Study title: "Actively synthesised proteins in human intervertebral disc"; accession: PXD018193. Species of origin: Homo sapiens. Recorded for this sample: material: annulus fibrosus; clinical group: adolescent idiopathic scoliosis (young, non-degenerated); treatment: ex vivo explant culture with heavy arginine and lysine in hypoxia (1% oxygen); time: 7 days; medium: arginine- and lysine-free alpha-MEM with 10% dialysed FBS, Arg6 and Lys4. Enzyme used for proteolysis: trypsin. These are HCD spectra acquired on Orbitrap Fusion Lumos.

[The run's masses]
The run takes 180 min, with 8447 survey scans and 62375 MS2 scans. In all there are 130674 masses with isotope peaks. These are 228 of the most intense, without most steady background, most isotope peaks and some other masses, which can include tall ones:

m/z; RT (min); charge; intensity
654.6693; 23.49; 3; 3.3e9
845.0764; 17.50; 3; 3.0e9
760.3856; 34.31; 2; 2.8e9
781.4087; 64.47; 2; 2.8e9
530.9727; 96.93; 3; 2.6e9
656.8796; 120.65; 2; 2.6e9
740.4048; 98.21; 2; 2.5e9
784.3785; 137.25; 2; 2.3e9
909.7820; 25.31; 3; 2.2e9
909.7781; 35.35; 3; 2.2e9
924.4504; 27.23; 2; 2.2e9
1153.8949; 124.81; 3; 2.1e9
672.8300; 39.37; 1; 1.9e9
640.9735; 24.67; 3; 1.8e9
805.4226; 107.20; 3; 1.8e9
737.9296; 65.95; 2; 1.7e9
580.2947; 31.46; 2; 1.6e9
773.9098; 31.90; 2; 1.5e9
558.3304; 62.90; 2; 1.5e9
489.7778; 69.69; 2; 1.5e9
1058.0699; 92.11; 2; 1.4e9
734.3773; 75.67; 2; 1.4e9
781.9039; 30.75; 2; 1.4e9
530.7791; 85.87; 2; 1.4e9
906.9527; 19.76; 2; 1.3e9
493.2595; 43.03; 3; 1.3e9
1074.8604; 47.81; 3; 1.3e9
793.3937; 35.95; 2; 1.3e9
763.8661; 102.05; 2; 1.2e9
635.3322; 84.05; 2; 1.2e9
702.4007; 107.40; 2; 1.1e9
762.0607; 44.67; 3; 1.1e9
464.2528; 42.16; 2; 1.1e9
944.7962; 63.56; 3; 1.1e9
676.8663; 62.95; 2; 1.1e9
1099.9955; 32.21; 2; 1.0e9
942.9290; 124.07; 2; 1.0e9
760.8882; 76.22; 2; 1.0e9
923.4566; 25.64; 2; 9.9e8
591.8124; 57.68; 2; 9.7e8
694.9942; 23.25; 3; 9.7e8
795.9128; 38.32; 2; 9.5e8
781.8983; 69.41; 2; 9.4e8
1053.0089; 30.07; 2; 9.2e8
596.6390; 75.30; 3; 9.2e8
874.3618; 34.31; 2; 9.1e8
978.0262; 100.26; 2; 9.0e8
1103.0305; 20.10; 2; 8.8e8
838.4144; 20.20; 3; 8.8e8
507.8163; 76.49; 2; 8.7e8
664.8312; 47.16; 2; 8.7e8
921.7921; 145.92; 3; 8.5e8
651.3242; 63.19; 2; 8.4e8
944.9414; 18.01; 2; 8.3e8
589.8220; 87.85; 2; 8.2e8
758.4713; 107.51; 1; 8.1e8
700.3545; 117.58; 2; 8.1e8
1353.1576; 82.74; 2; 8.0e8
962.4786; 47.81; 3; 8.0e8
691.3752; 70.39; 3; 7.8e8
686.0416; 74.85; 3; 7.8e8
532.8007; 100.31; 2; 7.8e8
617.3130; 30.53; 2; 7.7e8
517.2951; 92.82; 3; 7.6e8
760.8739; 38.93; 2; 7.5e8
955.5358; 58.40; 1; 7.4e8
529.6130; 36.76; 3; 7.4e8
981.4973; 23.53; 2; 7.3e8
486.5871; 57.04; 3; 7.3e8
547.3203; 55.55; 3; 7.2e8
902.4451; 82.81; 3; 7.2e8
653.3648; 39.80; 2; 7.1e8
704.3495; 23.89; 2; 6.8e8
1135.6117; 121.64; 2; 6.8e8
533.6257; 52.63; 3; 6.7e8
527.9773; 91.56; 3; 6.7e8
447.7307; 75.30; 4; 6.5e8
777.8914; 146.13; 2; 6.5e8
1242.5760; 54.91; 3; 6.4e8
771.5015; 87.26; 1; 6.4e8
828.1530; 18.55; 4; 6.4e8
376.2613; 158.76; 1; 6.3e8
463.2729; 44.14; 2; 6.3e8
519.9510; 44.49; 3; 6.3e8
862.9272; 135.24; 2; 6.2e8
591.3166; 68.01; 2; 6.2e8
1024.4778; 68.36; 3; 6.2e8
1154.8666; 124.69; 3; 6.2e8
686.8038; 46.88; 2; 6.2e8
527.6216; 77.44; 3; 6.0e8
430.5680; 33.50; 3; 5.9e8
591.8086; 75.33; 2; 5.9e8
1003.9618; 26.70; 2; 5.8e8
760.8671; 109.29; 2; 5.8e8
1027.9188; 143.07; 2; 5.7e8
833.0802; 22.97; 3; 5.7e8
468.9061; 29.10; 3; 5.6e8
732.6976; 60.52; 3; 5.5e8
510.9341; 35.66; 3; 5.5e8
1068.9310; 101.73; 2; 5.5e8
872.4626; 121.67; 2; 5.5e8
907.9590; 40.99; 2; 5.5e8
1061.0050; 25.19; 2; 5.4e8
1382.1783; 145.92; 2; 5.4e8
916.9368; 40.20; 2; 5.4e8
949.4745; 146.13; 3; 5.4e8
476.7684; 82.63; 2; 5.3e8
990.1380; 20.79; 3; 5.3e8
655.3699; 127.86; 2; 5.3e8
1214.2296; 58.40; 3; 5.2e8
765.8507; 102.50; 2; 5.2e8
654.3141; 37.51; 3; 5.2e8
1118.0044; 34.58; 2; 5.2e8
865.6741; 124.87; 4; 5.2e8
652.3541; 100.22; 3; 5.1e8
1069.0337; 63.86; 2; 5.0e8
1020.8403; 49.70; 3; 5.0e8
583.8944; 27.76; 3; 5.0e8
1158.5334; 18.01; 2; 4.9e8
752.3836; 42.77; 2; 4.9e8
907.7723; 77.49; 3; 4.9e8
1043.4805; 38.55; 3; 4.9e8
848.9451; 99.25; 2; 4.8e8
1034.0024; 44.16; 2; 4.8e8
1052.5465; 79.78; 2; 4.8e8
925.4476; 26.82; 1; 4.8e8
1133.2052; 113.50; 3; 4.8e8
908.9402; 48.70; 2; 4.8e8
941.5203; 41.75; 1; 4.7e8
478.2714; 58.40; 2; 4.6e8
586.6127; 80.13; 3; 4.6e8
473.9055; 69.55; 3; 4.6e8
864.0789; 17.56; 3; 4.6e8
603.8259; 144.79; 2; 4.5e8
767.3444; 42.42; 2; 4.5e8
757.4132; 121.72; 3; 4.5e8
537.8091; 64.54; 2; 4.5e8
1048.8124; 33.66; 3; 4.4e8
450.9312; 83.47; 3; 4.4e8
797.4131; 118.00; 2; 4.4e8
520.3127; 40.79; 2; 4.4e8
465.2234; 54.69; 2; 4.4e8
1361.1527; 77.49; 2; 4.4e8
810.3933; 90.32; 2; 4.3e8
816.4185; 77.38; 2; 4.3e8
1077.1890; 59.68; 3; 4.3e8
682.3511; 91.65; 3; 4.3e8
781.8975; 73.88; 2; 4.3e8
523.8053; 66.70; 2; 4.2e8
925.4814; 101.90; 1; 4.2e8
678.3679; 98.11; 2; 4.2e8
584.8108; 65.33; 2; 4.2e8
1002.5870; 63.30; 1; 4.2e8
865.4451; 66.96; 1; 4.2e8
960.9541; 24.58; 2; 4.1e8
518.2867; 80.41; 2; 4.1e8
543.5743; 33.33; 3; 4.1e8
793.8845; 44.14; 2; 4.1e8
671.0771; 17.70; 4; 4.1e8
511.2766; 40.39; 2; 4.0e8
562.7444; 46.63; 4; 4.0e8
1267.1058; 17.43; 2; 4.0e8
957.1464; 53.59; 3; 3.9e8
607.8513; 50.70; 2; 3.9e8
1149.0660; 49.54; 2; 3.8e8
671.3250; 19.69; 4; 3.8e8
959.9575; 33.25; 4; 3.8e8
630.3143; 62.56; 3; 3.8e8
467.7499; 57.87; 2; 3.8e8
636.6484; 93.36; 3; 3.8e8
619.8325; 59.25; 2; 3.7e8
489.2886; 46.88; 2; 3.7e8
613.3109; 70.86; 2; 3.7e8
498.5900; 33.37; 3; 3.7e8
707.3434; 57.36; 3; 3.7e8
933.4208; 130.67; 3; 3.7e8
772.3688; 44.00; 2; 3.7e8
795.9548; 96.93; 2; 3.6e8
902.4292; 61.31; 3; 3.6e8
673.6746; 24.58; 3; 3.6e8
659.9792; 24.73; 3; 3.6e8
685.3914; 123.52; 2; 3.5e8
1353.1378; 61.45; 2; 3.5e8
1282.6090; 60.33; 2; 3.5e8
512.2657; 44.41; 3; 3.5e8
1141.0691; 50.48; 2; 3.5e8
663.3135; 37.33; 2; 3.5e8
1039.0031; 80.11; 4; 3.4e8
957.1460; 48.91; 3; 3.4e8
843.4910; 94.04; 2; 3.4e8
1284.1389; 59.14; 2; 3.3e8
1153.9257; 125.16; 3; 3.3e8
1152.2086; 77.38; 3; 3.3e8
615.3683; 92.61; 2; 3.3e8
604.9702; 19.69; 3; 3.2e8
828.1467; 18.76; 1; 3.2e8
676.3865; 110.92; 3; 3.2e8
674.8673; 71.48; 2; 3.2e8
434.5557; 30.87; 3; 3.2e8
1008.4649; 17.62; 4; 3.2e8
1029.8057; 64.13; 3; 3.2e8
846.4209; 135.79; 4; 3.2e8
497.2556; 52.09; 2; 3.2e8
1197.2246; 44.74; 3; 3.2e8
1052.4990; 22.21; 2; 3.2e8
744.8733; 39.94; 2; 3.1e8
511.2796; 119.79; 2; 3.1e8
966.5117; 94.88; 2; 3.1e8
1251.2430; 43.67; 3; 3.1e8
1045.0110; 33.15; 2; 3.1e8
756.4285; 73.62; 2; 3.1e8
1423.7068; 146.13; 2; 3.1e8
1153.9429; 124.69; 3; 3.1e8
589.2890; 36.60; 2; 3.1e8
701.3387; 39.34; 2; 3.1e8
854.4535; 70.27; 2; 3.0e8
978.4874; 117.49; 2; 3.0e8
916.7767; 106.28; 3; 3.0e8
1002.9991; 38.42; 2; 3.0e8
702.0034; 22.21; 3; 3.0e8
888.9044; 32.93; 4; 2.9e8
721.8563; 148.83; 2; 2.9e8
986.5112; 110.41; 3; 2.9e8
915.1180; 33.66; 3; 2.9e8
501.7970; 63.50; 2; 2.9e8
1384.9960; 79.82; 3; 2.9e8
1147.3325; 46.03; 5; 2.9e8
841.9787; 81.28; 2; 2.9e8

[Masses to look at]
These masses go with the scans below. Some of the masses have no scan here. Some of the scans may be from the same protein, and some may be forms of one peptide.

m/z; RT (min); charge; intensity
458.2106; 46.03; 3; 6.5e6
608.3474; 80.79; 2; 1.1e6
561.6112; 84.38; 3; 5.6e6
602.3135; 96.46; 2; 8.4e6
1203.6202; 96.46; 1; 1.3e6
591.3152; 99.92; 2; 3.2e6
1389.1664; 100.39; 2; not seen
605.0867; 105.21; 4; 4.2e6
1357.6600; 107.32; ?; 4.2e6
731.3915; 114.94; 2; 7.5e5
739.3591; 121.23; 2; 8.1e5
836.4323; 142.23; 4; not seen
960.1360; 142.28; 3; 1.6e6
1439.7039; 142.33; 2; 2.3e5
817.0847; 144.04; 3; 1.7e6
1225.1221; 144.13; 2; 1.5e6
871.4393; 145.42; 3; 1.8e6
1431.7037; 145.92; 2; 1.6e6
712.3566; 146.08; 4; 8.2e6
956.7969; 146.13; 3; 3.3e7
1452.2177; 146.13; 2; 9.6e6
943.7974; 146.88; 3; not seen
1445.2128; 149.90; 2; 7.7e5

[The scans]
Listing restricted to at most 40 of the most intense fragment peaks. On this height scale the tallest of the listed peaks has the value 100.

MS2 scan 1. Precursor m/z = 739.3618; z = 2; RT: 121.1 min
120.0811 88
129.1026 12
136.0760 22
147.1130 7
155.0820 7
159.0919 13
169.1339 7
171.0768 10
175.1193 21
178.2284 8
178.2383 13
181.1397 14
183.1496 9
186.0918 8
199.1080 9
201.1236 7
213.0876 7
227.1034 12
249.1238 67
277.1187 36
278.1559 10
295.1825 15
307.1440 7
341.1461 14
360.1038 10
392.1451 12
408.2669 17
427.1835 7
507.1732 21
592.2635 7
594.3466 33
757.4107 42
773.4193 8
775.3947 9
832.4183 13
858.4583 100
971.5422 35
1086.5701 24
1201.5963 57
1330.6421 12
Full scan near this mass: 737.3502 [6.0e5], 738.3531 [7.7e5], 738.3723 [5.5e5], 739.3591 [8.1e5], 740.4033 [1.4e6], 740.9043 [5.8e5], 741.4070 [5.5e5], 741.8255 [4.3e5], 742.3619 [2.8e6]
Leading candidate: FEDDITYWLNR[+6.0201]
Match confidence: 0.99
Other candidates: -
Peak assignments:
120.0811 88 imm(F)
129.1026 12 ?
136.0760 22 imm(Y)
147.1130 7 ?
155.0820 7 ?
159.0919 13 imm(W)
169.1339 7 ?
171.0768 10 ?
175.1193 21 ?
178.2284 8 ?
178.2383 13 ?
181.1397 14 y1+
183.1496 9 ?
186.0918 8 ?
199.1080 9 ?
201.1236 7 ?
213.0876 7 ?
227.1034 12 ?
249.1238 67 a2+
277.1187 36 b2+
278.1559 10 y2-NH3+
295.1825 15 y2+
307.1440 7 ?
341.1461 14 ?
360.1038 10 internal-EDD
392.1451 12 b3+
408.2669 17 y3+
427.1835 7 ?
507.1732 21 b4+
592.2635 7 ?
594.3466 33 y4+
757.4107 42 y5+
773.4193 8 ?
775.3947 9 ?
832.4183 13 ?
858.4583 100 y6+
971.5422 35 y7+
1086.5701 24 y8+
1201.5963 57 y9+
1330.6421 12 y10+

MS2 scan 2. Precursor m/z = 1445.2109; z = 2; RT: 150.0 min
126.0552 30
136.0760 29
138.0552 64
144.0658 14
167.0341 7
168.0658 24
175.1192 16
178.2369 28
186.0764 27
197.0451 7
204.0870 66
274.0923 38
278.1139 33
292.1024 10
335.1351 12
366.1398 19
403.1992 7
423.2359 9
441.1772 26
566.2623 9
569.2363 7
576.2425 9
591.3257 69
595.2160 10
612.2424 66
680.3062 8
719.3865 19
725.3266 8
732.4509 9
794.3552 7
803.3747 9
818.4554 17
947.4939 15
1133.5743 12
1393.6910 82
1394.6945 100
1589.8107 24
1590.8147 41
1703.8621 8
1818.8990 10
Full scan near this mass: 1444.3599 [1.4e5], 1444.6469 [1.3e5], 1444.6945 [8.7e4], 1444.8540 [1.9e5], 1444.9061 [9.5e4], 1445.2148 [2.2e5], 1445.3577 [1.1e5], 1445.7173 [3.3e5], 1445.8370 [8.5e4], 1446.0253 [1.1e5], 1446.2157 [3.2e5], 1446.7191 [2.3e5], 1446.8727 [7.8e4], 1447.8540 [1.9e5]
Leading candidate: [+43.0058]-AYYNGISLFNNPVPYWEVQPATFR
Match confidence: 0.85
Other candidates: -
Peak assignments:
126.0552 30 ?
136.0760 29 imm(Y)
138.0552 64 ?
144.0658 14 ?
167.0341 7 ?
168.0658 24 ?
175.1192 16 y1+
178.2369 28 ?
186.0764 27 ?
197.0451 7 ?
204.0870 66 ?
274.0923 38 ?
278.1139 33 b2+
292.1024 10 ?
335.1351 12 internal-YNG
366.1398 19 ?
403.1992 7 ?
423.2359 9 y3+
441.1772 26 b3+
566.2623 9 ?
569.2363 7 ?
576.2425 9 internal-PYWE
591.3257 69 y5+
595.2160 10 b5-NH3+
612.2424 66 b5+
680.3062 8 ?
719.3865 19 y6+
725.3266 8 b6+
732.4509 9 ?
794.3552 7 b7-H2O+
803.3747 9 internal-PYWEVQ
818.4554 17 y7+
947.4939 15 y8+
1133.5743 12 y9+
1393.6910 82 y11+
1394.6945 100 y11+ isotope
1589.8107 24 y13+
1590.8147 41 y13+ isotope
1703.8621 8 y14+
1818.8990 10 ?

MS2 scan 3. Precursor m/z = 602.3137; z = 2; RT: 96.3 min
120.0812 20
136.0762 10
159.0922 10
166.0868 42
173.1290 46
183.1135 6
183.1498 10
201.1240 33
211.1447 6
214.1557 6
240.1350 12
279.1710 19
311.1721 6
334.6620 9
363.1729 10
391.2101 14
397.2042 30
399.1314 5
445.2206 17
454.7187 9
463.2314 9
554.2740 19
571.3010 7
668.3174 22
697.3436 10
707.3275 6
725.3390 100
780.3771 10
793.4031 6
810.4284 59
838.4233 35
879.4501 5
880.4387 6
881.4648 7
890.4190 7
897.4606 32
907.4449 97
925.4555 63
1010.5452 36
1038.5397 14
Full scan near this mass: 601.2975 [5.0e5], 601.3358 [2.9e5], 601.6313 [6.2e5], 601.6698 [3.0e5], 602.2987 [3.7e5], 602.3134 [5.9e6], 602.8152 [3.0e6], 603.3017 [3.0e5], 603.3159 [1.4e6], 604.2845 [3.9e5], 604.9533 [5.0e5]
Leading candidate: RAYYNGISLF
Match confidence: 0.99
Other candidates: -
Peak assignments:
120.0812 20 imm(F)
136.0762 10 imm(Y)
159.0922 10 ?
166.0868 42 y1+
173.1290 46 internal-IS-CO
183.1135 6 internal-IS-H2O
183.1498 10 ?
201.1240 33 internal-IS
211.1447 6 ?
214.1557 6 ?
240.1350 12 ?
279.1710 19 y2+
311.1721 6 ?
334.6620 9 b5++
363.1729 10 b6++
391.2101 14 b3+
397.2042 30 ?
399.1314 5 ?
445.2206 17 ?
454.7187 9 b8-NH3++
463.2314 9 b8++
554.2740 19 b4+
571.3010 7 ?
668.3174 22 b5+
697.3436 10 a6+
707.3275 6 b6-H2O+
725.3390 100 b6+
780.3771 10 ?
793.4031 6 ?
810.4284 59 a7+
838.4233 35 b7+
879.4501 5 ?
880.4387 6 ?
881.4648 7 ?
890.4190 7 ?
897.4606 32 a8+
907.4449 97 b8-H2O+
925.4555 63 b8+
1010.5452 36 a9+
1038.5397 14 b9+

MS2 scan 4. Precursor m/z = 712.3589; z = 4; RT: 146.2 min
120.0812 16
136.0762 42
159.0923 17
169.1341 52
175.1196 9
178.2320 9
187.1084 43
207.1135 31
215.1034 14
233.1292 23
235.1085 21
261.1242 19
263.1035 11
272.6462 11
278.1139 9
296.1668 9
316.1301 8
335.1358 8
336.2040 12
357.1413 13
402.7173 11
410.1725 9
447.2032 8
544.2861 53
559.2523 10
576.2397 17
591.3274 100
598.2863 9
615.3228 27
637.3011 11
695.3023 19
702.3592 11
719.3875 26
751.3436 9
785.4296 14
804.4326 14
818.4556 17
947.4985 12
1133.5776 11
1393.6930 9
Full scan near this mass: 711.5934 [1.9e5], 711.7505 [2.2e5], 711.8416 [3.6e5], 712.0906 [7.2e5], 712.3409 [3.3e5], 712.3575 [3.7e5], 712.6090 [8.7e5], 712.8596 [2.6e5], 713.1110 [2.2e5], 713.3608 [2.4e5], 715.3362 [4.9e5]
Against scan 2, this peptide measures about 43.00 Da lighter. The peaks in common include scan 2's y1+, y5+, y6+, y7+, y8+, y9+ and y11+. Moved by the same mass: scan 2's b2+ to 235.1085.
Leading candidate: AYYNGISLFNNPVPYWEVQPATFR
Match confidence: 0.90
Other candidates: -
Peak assignments:
120.0812 16 imm(F)
136.0762 42 imm(Y)
159.0923 17 imm(W)
169.1341 52 ?
175.1196 9 y1+
178.2320 9 ?
187.1084 43 ?
207.1135 31 a2+
215.1034 14 ?
233.1292 23 internal-PY-CO
235.1085 21 b2+
261.1242 19 internal-PY
263.1035 11 ?
272.6462 11 ?
278.1139 9 internal-YN
296.1668 9 y5++
316.1301 8 internal-WE
335.1358 8 internal-YNG
336.2040 12 ?
357.1413 13 ?
402.7173 11 ?
410.1725 9 ?
447.2032 8 internal-PYW
544.2861 53 ?
559.2523 10 ?
576.2397 17 ?
591.3274 100 y5+
598.2863 9 ?
615.3228 27 ?
637.3011 11 ?
695.3023 19 ?
702.3592 11 y6-NH3+
719.3875 26 y6+
751.3436 9 b7-H2O+
785.4296 14 ?
804.4326 14 ?
818.4556 17 y7+
947.4985 12 y8+
1133.5776 11 y9+
1393.6930 9 y11+

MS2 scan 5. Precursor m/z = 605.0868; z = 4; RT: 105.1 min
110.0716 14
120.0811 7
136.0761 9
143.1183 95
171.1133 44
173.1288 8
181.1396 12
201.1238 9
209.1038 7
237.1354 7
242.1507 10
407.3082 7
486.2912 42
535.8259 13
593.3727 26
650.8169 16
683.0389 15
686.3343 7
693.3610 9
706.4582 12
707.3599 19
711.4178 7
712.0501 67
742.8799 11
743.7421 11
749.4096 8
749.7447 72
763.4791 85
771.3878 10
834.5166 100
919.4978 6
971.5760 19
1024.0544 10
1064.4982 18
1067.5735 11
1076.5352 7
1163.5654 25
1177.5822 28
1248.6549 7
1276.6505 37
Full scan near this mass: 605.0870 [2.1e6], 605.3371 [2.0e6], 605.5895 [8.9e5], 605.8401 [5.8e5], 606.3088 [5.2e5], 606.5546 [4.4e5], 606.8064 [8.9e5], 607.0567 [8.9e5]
Leading candidate: AVLSAEQLR[+6.0201]DEEVHAGLGELLR[+6.0201]
Match confidence: 0.99
Other candidates: -
Peak assignments:
110.0716 14 imm(H)
120.0811 7 ?
136.0761 9 ?
143.1183 95 a2+
171.1133 44 b2+
173.1288 8 internal-LS-CO
181.1396 12 y1+
201.1238 9 internal-LS
209.1038 7 internal-HA
237.1354 7 internal-VH
242.1507 10 internal-QL
407.3082 7 y3+
486.2912 42 y9++
535.8259 13 y10++
593.3727 26 y5+
650.8169 16 ?
683.0389 15 y18+++
686.3343 7 ?
693.3610 9 ?
706.4582 12 y6+
707.3599 19 ?
711.4178 7 ?
712.0501 67 y19+++
742.8799 11 ?
743.7421 11 ?
749.4096 8 ?
749.7447 72 y20+++
763.4791 85 y7+
771.3878 10 ?
834.5166 100 y8+
919.4978 6 ?
971.5760 19 y9+
1024.0544 10 y18++
1064.4982 18 ?
1067.5735 11 y19++
1076.5352 7 ?
1163.5654 25 ?
1177.5822 28 ?
1248.6549 7 ?
1276.6505 37 ?

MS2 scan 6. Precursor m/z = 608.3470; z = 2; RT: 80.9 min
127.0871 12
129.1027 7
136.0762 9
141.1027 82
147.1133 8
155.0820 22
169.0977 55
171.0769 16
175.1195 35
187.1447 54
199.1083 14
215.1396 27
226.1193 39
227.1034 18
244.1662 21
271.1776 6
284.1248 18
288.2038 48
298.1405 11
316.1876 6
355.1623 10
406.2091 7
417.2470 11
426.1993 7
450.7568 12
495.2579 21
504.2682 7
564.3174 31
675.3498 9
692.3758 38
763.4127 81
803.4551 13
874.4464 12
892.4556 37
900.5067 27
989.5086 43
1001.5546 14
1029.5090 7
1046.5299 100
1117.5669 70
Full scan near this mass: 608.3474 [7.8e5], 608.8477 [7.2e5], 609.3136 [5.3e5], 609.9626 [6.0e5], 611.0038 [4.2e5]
Leading candidate: TITPSLVDELK
Match confidence: 0.99
Other candidates: -
Peak assignments:
127.0871 12 ?
129.1027 7 y1-H2O+
136.0762 9 ?
141.1027 82 ?
147.1133 8 y1+
155.0820 22 ?
169.0977 55 ?
171.0769 16 ?
175.1195 35 ?
187.1447 54 a2+
199.1083 14 ?
215.1396 27 b2+
226.1193 39 ?
227.1034 18 ?
244.1662 21 ?
271.1776 6 ?
284.1248 18 ?
288.2038 48 ?
298.1405 11 ?
316.1876 6 b3+
355.1623 10 ?
406.2091 7 ?
417.2470 11 ?
426.1993 7 ?
450.7568 12 y8++
495.2579 21 ?
504.2682 7 y4+
564.3174 31 ?
675.3498 9 ?
692.3758 38 ?
763.4127 81 ?
803.4551 13 y7+
874.4464 12 ?
892.4556 37 ?
900.5067 27 y8+
989.5086 43 ?
1001.5546 14 y9+
1029.5090 7 ?
1046.5299 100 ?
1117.5669 70 ?

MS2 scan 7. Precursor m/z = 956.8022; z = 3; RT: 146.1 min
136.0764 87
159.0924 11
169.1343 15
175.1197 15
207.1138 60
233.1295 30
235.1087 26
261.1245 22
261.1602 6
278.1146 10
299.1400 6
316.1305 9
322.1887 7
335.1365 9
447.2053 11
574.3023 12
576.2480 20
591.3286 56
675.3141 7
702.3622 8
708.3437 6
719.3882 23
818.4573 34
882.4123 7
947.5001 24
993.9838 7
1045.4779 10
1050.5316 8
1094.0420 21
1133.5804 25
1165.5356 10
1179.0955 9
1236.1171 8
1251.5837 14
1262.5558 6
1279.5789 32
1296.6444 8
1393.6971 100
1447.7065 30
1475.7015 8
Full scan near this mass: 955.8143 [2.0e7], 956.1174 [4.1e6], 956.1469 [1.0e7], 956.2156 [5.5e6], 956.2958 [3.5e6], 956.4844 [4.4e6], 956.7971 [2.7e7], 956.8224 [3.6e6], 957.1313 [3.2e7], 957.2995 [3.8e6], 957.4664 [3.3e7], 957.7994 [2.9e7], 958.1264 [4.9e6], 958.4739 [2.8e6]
Leading candidate: no reliable match

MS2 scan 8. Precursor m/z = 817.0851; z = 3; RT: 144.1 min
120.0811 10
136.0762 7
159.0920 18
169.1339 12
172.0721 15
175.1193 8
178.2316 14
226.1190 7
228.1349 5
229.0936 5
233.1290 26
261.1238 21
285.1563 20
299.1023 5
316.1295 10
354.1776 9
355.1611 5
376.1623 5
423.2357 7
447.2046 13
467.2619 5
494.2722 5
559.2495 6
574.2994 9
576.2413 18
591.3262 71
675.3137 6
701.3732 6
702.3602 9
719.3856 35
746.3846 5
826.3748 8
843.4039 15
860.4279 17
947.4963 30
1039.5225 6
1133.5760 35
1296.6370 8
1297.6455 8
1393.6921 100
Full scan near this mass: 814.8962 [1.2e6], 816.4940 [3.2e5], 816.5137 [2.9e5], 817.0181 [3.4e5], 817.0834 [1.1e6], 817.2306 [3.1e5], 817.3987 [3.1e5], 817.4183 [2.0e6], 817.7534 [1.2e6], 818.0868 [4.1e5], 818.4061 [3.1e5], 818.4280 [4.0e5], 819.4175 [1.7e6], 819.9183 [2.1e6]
Relative to scan 4, the neutral mass is about 397.17 Da lighter. Recurring here: that scan's y1+, y5+, y6+, y8+, y9+ and y11+.
Leading candidate: NGISLFNNPVPYWEVQPATFR
Match confidence: 0.99
Other candidates: -
Peak assignments:
120.0811 10 imm(F)
136.0762 7 imm(Y)
159.0920 18 imm(W)
169.1339 12 ?
172.0721 15 b2+
175.1193 8 y1+
178.2316 14 ?
226.1190 7 internal-QP
228.1349 5 internal-VQ
229.0936 5 internal-NN
233.1290 26 internal-PY-CO
261.1238 21 internal-PY
285.1563 20 b3+
299.1023 5 ?
316.1295 10 internal-WE
354.1776 9 b4-H2O+
355.1611 5 b4-NH3+
376.1623 5 internal-FNN
423.2357 7 y3+
447.2046 13 internal-PYW
467.2619 5 b5-H2O+
494.2722 5 y4+
559.2495 6 ?
574.2994 9 y5-NH3+
576.2413 18 ?
591.3262 71 y5+
675.3137 6 internal-PYWEV
701.3732 6 y6-H2O+
702.3602 9 y6-NH3+
719.3856 35 y6+
746.3846 5 b7+
826.3748 8 ?
843.4039 15 b8-NH3+
860.4279 17 b8+
947.4963 30 y8+
1039.5225 6 y17++
1133.5760 35 y9+
1296.6370 8 y10+
1297.6455 8 y10+ isotope
1393.6921 100 y11+

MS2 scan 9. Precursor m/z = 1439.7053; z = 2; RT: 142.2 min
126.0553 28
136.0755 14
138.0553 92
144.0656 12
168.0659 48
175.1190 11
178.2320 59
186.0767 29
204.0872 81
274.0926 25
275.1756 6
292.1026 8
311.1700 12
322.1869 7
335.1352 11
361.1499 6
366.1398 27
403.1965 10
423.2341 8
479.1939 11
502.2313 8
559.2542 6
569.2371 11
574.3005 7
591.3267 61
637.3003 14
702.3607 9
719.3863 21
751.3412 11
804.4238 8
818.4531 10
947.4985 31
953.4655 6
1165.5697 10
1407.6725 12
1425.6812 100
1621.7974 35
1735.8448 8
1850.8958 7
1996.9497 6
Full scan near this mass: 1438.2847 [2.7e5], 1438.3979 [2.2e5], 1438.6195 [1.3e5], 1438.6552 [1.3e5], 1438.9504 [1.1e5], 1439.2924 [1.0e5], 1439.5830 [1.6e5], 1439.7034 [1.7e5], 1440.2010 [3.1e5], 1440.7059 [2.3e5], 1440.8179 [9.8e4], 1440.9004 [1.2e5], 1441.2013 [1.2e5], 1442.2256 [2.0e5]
Relative to scan 4, this peptide measures about 31.99 Da heavier. Recurring here: that scan's y1+, y5+, y6+, y7+ and y8+. Shifted by that mass: that scan's y9+ to 1165.5697, y11+ to 1425.6812.
Leading candidate: AYYNGISLFNNPVPYW[+31.9898]EVQPATFR
Match confidence: 0.90
Other candidates: -
Peak assignments:
126.0553 28 ?
136.0755 14 imm(Y)
138.0553 92 ?
144.0656 12 ?
168.0659 48 ?
175.1190 11 y1+
178.2320 59 ?
186.0767 29 ?
204.0872 81 ?
274.0926 25 ?
275.1756 6 ?
292.1026 8 ?
311.1700 12 internal-NPV
322.1869 7 y2+
335.1352 11 internal-YNG
361.1499 6 ?
366.1398 27 ?
403.1965 10 ?
423.2341 8 y3+
479.1939 11 internal-PYW[+31.9898]
502.2313 8 ?
559.2542 6 ?
569.2371 11 b5+
574.3005 7 y5-NH3+
591.3267 61 y5+
637.3003 14 ?
702.3607 9 y6-NH3+
719.3863 21 y6+
751.3412 11 b7-H2O+
804.4238 8 ?
818.4531 10 y7+
947.4985 31 y8+
953.4655 6 ?
1165.5697 10 y9+
1407.6725 12 y11-H2O+
1425.6812 100 y11+
1621.7974 35 y13+
1735.8448 8 y14+
1850.8958 7 ?
1996.9497 6 y16+

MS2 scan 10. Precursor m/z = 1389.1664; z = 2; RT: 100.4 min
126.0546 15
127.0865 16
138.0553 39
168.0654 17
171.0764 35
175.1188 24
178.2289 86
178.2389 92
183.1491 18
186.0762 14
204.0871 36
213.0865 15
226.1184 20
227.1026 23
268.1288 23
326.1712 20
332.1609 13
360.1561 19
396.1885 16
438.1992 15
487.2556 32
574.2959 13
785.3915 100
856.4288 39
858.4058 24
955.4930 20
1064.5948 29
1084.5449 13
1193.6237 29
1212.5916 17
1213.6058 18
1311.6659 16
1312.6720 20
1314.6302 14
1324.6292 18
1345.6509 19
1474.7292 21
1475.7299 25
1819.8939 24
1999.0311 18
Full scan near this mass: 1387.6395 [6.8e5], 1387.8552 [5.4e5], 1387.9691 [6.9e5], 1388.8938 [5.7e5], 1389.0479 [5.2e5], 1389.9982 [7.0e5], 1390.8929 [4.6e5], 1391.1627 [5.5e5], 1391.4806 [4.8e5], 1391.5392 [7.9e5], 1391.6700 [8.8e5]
Leading candidate: ASN[+0.9840]PDFPEVSSGIYVQEVAPNSPSQR isolated at M+1
Match confidence: 0.65
Other candidates: ASNPDFPEVSSGIYVQEVAPNSPSQR isolated at M+2 (confidence 0.20)
Peak assignments for the leading candidate:
126.0546 15 ?
127.0865 16 ?
138.0553 39 ?
168.0654 17 ?
171.0764 35 ?
175.1188 24 y1+
178.2289 86 ?
178.2389 92 ?
183.1491 18 ?
186.0762 14 ?
204.0871 36 ?
213.0865 15 ?
226.1184 20 ?
227.1026 23 ?
268.1288 23 ?
326.1712 20 internal-PEV
332.1609 13 ?
360.1561 19 internal-PDF
396.1885 16 internal-PNSP
438.1992 15 ?
487.2556 32 ?
574.2959 13 y5+
785.3915 100 y7+
856.4288 39 y8+
858.4058 24 ?
955.4930 20 y9+
1064.5948 29 ?
1084.5449 13 y10+
1193.6237 29 ?
1212.5916 17 y11+
1213.6058 18 ?
1311.6659 16 y12+
1312.6720 20 y12+ isotope
1314.6302 14 ?
1324.6292 18 ?
1345.6509 19 ?
1474.7292 21 y13+
1475.7299 25 y13+ isotope
1819.8939 24 ?
1999.0311 18 ?

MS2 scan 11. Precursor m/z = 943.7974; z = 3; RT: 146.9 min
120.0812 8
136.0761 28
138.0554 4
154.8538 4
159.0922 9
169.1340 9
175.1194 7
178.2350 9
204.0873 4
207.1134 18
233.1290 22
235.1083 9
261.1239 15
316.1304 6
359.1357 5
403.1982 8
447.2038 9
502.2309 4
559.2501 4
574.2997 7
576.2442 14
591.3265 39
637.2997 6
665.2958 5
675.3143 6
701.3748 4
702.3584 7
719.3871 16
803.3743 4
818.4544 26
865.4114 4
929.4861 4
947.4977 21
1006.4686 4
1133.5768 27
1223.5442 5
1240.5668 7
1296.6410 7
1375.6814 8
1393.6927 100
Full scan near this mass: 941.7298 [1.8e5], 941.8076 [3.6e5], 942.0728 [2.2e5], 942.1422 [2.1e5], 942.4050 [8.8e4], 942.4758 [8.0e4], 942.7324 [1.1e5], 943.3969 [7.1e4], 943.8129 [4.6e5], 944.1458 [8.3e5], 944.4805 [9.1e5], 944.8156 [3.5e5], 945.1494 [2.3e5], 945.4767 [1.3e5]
Compared with scan 4, the neutral mass is about 17.04 Da lighter. Shared peaks include scan 4's b2+, y1+, y5+, y6+, y7+, y8+, y9+ and y11+.
Leading candidate: AYYN[-17.0265]GISLFNNPVPYWEVQPATFR
Match confidence: 0.60
Other candidates: -
Peak assignments:
120.0812 8 imm(F)
136.0761 28 imm(Y)
138.0554 4 ?
154.8538 4 ?
159.0922 9 imm(W)
169.1340 9 ?
175.1194 7 y1+
178.2350 9 ?
204.0873 4 ?
207.1134 18 a2+
233.1290 22 internal-PY-CO
235.1083 9 b2+
261.1239 15 internal-PY
316.1304 6 internal-WE
359.1357 5 ?
403.1982 8 ?
447.2038 9 internal-PYW
502.2309 4 ?
559.2501 4 ?
574.2997 7 y5-NH3+
576.2442 14 internal-PYWE
591.3265 39 y5+
637.2997 6 a6+
665.2958 5 b6+
675.3143 6 internal-PYWEV
701.3748 4 y6-H2O+
702.3584 7 y6-NH3+
719.3871 16 y6+
803.3743 4 internal-PYWEVQ
818.4544 26 y7+
865.4114 4 b8+
929.4861 4 y8-H2O+
947.4977 21 y8+
1006.4686 4 ?
1133.5768 27 y9+
1223.5442 5 b11-NH3+
1240.5668 7 b11+
1296.6410 7 y10+
1375.6814 8 y11-H2O+
1393.6927 100 y11+

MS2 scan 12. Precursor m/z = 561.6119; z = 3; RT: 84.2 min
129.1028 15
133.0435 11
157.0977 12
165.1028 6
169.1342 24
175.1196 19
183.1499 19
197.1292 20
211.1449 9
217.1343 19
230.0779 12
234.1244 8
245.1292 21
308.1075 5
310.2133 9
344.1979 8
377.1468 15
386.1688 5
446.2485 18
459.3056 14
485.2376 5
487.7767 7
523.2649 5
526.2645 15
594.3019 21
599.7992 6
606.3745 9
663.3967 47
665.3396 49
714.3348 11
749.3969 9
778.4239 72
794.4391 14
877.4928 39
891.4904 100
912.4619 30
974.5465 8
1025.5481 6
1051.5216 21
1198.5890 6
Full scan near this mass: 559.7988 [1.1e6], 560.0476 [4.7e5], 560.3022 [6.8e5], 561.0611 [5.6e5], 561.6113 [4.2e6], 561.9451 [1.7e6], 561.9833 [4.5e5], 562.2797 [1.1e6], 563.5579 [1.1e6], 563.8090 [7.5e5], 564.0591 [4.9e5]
Leading candidate: VGVNDFC[+57.0215]PMGFGVKR
Match confidence: 0.99
Other candidates: -
Peak assignments:
129.1028 15 a2+
133.0435 11 imm(C(cam))
157.0977 12 b2+
165.1028 6 ?
169.1342 24 ?
175.1196 19 y1+
183.1499 19 ?
197.1292 20 ?
211.1449 9 ?
217.1343 19 ?
230.0779 12 internal-ND
234.1244 8 ?
245.1292 21 ?
308.1075 5 internal-FC[+57.0215]
310.2133 9 ?
344.1979 8 ?
377.1468 15 internal-NDF
386.1688 5 internal-GVND
446.2485 18 y8++
459.3056 14 y4+
485.2376 5 b5+
487.7767 7 ?
523.2649 5 ?
526.2645 15 y9++
594.3019 21 ?
599.7992 6 y10++
606.3745 9 y5+
663.3967 47 y6+
665.3396 49 ?
714.3348 11 y12++
749.3969 9 ?
778.4239 72 ?
794.4391 14 y7+
877.4928 39 ?
891.4904 100 y8+
912.4619 30 ?
974.5465 8 ?
1025.5481 6 ?
1051.5216 21 y9+
1198.5890 6 y10+

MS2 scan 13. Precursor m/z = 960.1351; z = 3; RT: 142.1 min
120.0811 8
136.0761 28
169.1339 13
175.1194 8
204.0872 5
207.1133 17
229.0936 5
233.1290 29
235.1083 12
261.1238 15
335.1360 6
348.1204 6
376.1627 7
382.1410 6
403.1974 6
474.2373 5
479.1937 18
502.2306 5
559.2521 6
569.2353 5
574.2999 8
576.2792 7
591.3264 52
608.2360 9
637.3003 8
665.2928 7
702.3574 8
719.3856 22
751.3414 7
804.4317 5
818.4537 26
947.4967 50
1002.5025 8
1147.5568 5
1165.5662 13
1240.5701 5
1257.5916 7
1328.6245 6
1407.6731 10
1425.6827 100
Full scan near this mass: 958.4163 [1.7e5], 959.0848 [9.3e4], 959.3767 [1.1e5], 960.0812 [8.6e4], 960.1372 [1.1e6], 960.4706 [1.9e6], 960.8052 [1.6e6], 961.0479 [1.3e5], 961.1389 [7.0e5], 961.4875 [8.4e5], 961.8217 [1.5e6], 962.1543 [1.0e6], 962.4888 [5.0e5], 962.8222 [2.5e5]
Leading candidate: AYYNGISLFNNPVPYW[+31.9898]EVQPATFR
Match confidence: 0.40
Other candidates: -
Peak assignments:
120.0811 8 imm(F)
136.0761 28 imm(Y)
169.1339 13 ?
175.1194 8 y1+
204.0872 5 ?
207.1133 17 a2+
229.0936 5 internal-NN
233.1290 29 internal-PY-CO
235.1083 12 b2+
261.1238 15 internal-PY
335.1360 6 internal-YNG
348.1204 6 internal-W[+31.9898]E
376.1627 7 internal-FNN
382.1410 6 internal-YW[+31.9898]
403.1974 6 ?
474.2373 5 ?
479.1937 18 internal-PYW[+31.9898]
502.2306 5 ?
559.2521 6 ?
569.2353 5 b5+
574.2999 8 y5-NH3+
576.2792 7 ?
591.3264 52 y5+
608.2360 9 internal-PYW[+31.9898]E
637.3003 8 ?
665.2928 7 b6-NH3+
702.3574 8 y6-NH3+
719.3856 22 y6+
751.3414 7 b7-H2O+
804.4317 5 ?
818.4537 26 y7+
947.4967 50 y8+
1002.5025 8 ?
1147.5568 5 y9-H2O+
1165.5662 13 y9+
1240.5701 5 b11-NH3+
1257.5916 7 b11+
1328.6245 6 y10+
1407.6731 10 y11-H2O+
1425.6827 100 y11+

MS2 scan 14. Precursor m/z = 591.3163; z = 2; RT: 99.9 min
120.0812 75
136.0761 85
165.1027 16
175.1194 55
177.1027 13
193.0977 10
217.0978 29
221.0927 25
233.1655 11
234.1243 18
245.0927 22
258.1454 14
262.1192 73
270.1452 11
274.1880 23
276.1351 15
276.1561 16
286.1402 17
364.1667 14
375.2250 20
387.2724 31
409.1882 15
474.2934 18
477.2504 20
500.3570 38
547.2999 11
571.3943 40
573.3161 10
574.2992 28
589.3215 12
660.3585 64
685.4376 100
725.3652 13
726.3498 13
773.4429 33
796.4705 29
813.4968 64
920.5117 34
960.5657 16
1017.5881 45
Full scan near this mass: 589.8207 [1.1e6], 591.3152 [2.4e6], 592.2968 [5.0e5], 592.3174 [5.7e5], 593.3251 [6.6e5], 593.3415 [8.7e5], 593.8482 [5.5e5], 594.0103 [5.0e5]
Leading candidate: FNFIADVVEK
Match confidence: 0.99
Other candidates: -
Peak assignments:
120.0812 75 imm(F)
136.0761 85 ?
165.1027 16 ?
175.1194 55 ?
177.1027 13 ?
193.0977 10 ?
217.0978 29 ?
221.0927 25 ?
233.1655 11 ?
234.1243 18 a2+
245.0927 22 b2-NH3+
258.1454 14 y2-H2O+
262.1192 73 b2+
270.1452 11 ?
274.1880 23 ?
276.1351 15 ?
276.1561 16 y2+
286.1402 17 internal-ADV
364.1667 14 ?
375.2250 20 y3+
387.2724 31 ?
409.1882 15 b3+
474.2934 18 y4+
477.2504 20 ?
500.3570 38 ?
547.2999 11 ?
571.3943 40 ?
573.3161 10 ?
574.2992 28 ?
589.3215 12 y5+
660.3585 64 y6+
685.4376 100 ?
725.3652 13 ?
726.3498 13 ?
773.4429 33 y7+
796.4705 29 ?
813.4968 64 ?
920.5117 34 y8+
960.5657 16 ?
1017.5881 45 ?

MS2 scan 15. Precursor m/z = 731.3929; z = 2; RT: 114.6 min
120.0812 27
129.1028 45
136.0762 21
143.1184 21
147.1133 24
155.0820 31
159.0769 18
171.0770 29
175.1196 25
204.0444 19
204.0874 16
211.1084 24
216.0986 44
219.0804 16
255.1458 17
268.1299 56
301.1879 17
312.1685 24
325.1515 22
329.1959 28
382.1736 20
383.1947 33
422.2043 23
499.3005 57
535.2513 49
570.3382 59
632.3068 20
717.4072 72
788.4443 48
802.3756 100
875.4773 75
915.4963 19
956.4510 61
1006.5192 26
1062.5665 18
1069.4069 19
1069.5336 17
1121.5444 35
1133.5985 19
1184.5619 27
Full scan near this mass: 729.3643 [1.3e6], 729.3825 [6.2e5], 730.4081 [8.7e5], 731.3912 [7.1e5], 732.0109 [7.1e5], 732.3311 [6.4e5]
Leading candidate: SAGLAFSLYQAMAK[+4.0251]
Match confidence: 0.70
Other candidates: -
Peak assignments:
120.0812 27 imm(F)
129.1028 45 ?
136.0762 21 imm(Y)
143.1184 21 ?
147.1133 24 ?
155.0820 31 ?
159.0769 18 b2+
171.0770 29 ?
175.1196 25 ?
204.0444 19 ?
204.0874 16 ?
211.1084 24 ?
216.0986 44 b3+
219.0804 16 ?
255.1458 17 ?
268.1299 56 ?
301.1879 17 ?
312.1685 24 ?
325.1515 22 ?
329.1959 28 ?
382.1736 20 ?
383.1947 33 ?
422.2043 23 ?
499.3005 57 ?
535.2513 49 ?
570.3382 59 ?
632.3068 20 ?
717.4072 72 ?
788.4443 48 ?
802.3756 100 ?
875.4773 75 ?
915.4963 19 y8+
956.4510 61 ?
1006.5192 26 ?
1062.5665 18 y9+
1069.4069 19 ?
1069.5336 17 ?
1121.5444 35 ?
1133.5985 19 y10+
1184.5619 27 ?

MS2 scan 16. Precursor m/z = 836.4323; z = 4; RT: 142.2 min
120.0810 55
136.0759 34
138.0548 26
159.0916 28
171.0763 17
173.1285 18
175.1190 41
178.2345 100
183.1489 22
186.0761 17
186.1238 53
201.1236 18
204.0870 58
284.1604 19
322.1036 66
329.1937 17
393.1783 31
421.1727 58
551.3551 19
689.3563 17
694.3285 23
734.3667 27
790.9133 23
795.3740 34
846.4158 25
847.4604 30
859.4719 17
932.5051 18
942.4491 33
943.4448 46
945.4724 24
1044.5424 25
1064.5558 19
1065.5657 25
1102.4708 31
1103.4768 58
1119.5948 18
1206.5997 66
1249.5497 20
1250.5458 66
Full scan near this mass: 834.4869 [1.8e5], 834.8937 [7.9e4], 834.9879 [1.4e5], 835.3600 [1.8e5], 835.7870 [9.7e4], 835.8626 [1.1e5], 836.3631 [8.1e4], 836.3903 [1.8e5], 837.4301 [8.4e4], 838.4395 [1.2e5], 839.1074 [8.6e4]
Leading candidate: NVPLSSGSGFIMSEAGLIITNAHVVSSNSAAPGR isolated at M+2
Match confidence: 0.80
Other candidates: N[+0.9840]VPLSSGSGFIMSEAGLIITNAHVVSSNSAAPGR isolated at M+1 (confidence 0.10)
Peak assignments for the leading candidate:
120.0810 55 imm(F)
136.0759 34 ?
138.0548 26 ?
159.0916 28 ?
171.0763 17 ?
173.1285 18 ?
175.1190 41 y1+
178.2345 100 ?
183.1489 22 ?
186.0761 17 ?
186.1238 53 a2+
201.1236 18 ?
204.0870 58 ?
284.1604 19 ?
322.1036 66 ?
329.1937 17 y3+
393.1783 31 ?
421.1727 58 ?
551.3551 19 ?
689.3563 17 ?
694.3285 23 ?
734.3667 27 y15++
790.9133 23 y16++
795.3740 34 ?
846.4158 25 y9+
847.4604 30 y17++
859.4719 17 ?
932.5051 18 y19++
942.4491 33 ?
943.4448 46 ?
945.4724 24 y10+
1044.5424 25 y11+
1064.5558 19 ?
1065.5657 25 ?
1102.4708 31 ?
1103.4768 58 ?
1119.5948 18 ?
1206.5997 66 ?
1249.5497 20 ?
1250.5458 66 ?

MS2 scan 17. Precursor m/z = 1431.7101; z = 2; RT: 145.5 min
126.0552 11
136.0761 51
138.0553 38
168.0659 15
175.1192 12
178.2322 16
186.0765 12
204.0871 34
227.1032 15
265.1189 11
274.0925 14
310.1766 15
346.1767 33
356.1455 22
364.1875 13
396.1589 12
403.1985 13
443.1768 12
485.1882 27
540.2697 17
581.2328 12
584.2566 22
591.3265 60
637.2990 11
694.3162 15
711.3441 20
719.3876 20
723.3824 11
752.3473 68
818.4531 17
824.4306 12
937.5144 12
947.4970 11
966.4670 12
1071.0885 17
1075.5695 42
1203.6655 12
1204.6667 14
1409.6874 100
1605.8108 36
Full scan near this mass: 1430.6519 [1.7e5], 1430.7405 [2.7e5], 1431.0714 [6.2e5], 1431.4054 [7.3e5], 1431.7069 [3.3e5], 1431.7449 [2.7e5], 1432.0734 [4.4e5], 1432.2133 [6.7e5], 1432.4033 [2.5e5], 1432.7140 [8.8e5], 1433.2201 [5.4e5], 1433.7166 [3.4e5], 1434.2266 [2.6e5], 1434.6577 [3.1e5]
Leading candidate: AYYNGISLFNNPVP[+15.9949]YWEVQPATFR
Match confidence: 0.20
Other candidates: AYYNGISLFNNPVPYW[+15.9949]EVQPATFR (confidence 0.15)
Peak assignments for the leading candidate:
126.0552 11 ?
136.0761 51 imm(Y)
138.0553 38 ?
168.0659 15 ?
175.1192 12 y1+
178.2322 16 ?
186.0765 12 ?
204.0871 34 ?
227.1032 15 ?
265.1189 11 ?
274.0925 14 ?
310.1766 15 internal-PVP[+15.9949]
346.1767 33 ?
356.1455 22 ?
364.1875 13 ?
396.1589 12 ?
403.1985 13 ?
443.1768 12 ?
485.1882 27 ?
540.2697 17 ?
581.2328 12 ?
584.2566 22 ?
591.3265 60 y5+
637.2990 11 ?
694.3162 15 ?
711.3441 20 ?
719.3876 20 y6+
723.3824 11 ?
752.3473 68 ?
818.4531 17 y7+
824.4306 12 ?
937.5144 12 ?
947.4970 11 y8+
966.4670 12 ?
1071.0885 17 ?
1075.5695 42 ?
1203.6655 12 ?
1204.6667 14 ?
1409.6874 100 y11+
1605.8108 36 y13+

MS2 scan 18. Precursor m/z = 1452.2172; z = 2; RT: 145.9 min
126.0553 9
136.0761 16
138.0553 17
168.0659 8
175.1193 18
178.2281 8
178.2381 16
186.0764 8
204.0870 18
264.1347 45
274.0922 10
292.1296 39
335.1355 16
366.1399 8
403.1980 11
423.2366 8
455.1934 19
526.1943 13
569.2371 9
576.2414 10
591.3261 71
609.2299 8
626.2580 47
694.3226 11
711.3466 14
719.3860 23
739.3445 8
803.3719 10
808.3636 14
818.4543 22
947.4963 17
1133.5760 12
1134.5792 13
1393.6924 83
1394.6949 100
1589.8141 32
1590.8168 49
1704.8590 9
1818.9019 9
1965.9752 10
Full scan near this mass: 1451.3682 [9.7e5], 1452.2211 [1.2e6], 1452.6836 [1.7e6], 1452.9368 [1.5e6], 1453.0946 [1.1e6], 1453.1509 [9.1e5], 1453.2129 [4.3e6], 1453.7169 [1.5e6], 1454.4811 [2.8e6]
Relative to scan 4, the neutral mass is about 57.01 Da heavier. Shared peaks include scan 4's y1+, y5+, y6+, y7+, y8+, y9+ and y11+. Moved by the same mass: that scan's b2+ to 292.1296.
Leading candidate: [+57.0215]-AYYNGISLFNNPVPYWEVQPATFR
Match confidence: 0.75
Other candidates: -
Peak assignments:
126.0553 9 ?
136.0761 16 imm(Y)
138.0553 17 ?
168.0659 8 ?
175.1193 18 y1+
178.2281 8 ?
178.2381 16 ?
186.0764 8 ?
204.0870 18 ?
264.1347 45 a2+
274.0922 10 ?
292.1296 39 b2+
335.1355 16 internal-YNG
366.1399 8 ?
403.1980 11 ?
423.2366 8 y3+
455.1934 19 b3+
526.1943 13 ?
569.2371 9 b4+
576.2414 10 ?
591.3261 71 y5+
609.2299 8 b5-NH3+
626.2580 47 b5+
694.3226 11 ?
711.3466 14 a6+
719.3860 23 y6+
739.3445 8 b6+
803.3719 10 internal-PYWEVQ
808.3636 14 b7-H2O+
818.4543 22 y7+
947.4963 17 y8+
1133.5760 12 y9+
1134.5792 13 y9+ isotope
1393.6924 83 y11+
1394.6949 100 y11+ isotope
1589.8141 32 y13+
1590.8168 49 y13+ isotope
1704.8590 9 ?
1818.9019 9 ?
1965.9752 10 ?

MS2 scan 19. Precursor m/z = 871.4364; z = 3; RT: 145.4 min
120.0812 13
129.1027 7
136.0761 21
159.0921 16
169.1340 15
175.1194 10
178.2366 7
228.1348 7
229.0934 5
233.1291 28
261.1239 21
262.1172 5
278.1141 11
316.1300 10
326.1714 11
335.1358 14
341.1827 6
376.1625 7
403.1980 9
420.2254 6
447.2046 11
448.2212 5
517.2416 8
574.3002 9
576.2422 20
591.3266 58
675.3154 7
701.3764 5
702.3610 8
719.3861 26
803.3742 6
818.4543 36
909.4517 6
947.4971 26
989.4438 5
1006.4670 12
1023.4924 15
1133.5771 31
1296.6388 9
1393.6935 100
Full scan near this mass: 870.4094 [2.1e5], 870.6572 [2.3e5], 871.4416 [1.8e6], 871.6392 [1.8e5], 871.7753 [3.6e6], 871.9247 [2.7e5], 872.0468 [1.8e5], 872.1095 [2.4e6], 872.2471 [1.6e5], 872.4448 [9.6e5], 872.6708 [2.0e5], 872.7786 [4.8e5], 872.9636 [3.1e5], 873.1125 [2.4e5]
Against scan 8, this peptide measures about 163.05 Da heavier. The peaks in common include scan 8's y1+, y5+, y6+, y8+, y9+, y10+ and y11+. Shifted by that mass: that scan's b3+ to 448.2212 (b4+ here), b7+ to 909.4517 (b8+ here), b8+ to 1023.4924 (b9+ here).
Leading candidate: YNGISLFNNPVPYWEVQPATFR
Match confidence: 0.99
Other candidates: -
Peak assignments:
120.0812 13 imm(F)
129.1027 7 ?
136.0761 21 imm(Y)
159.0921 16 imm(W)
169.1340 15 ?
175.1194 10 y1+
178.2366 7 ?
228.1348 7 internal-VQ
229.0934 5 internal-NN
233.1291 28 internal-PY-CO
261.1239 21 internal-PY
262.1172 5 internal-FN
278.1141 11 b2+
316.1300 10 internal-WE
326.1714 11 ?
335.1358 14 b3+
341.1827 6 ?
376.1625 7 internal-FNN
403.1980 9 ?
420.2254 6 a4+
447.2046 11 internal-PYW
448.2212 5 b4+
517.2416 8 b5-H2O+
574.3002 9 y5-NH3+
576.2422 20 ?
591.3266 58 y5+
675.3154 7 internal-PYWEV
701.3764 5 y6-H2O+
702.3610 8 y6-NH3+
719.3861 26 y6+
803.3742 6 internal-PYWEVQ
818.4543 36 y7+
909.4517 6 b8+
947.4971 26 y8+
989.4438 5 ?
1006.4670 12 b9-NH3+
1023.4924 15 b9+
1133.5771 31 y9+
1296.6388 9 y10+
1393.6935 100 y11+

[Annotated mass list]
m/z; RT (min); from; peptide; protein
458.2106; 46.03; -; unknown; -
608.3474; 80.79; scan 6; TITPSLVDELK; HTRA3
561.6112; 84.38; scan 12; VGVNDFC[+57.0215]PMGFGVKR; BGN
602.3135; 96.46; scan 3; RAYYNGISLF; BGN
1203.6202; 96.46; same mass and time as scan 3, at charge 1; RAYYNGISLF; BGN
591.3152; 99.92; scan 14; FNFIADVVEK; HTRA3
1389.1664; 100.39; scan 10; ASN[+0.9840]PDFPEVSSGIYVQEVAPNSPSQR isolated at M+1 (uncertain); HTRA3
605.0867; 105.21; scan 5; AVLSAEQLR[+6.0201]DEEVHAGLGELLR[+6.0201]; SERPINH1
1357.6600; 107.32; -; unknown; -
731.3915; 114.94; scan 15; SAGLAFSLYQAMAK[+4.0251] (uncertain); SERPINH1, if the peptide is right
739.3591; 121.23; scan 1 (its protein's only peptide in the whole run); FEDDITYWLNR[+6.0201]; ECRG4 (rests on one peptide)
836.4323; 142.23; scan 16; NVPLSSGSGFIMSEAGLIITNAHVVSSNSAAPGR isolated at M+2 (uncertain); HTRA3
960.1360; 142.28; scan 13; AYYNGISLFNNPVPYW[+31.9898]EVQPATFR (only a guess); BGN, if the peptide is right
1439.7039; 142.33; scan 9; AYYNGISLFNNPVPYW[+31.9898]EVQPATFR; BGN
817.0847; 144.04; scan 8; NGISLFNNPVPYWEVQPATFR; BGN
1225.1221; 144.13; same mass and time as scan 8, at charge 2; NGISLFNNPVPYWEVQPATFR; BGN
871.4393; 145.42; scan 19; YNGISLFNNPVPYWEVQPATFR; BGN
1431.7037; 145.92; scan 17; AYYNGISLFNNPVP[+15.9949]YWEVQPATFR (only a guess); BGN, if the peptide is right
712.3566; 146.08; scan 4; AYYNGISLFNNPVPYWEVQPATFR; BGN
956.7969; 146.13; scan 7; unknown; -
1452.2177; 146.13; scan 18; [+57.0215]-AYYNGISLFNNPVPYWEVQPATFR (uncertain); BGN, if the peptide is right
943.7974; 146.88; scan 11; AYYN[-17.0265]GISLFNNPVPYWEVQPATFR (uncertain); BGN, if the peptide is right
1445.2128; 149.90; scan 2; [+43.0058]-AYYNGISLFNNPVPYWEVQPATFR; BGN

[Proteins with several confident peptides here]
- Scans 2, 3, 4, 8, 9, 12 and 19: 5 peptides of Biglycan (BGN, P21810). These scans cover residues 315-353 of its 368 residues. Scans 11, 13, 17 and 18 may belong here too.
- Scans 6, 10, 14 and 16: 4 peptides of Serine protease HTRA3 (HTRA3, P83110). These scans cover residues 140-149, 169-202 and 363-399 of its 453 residues.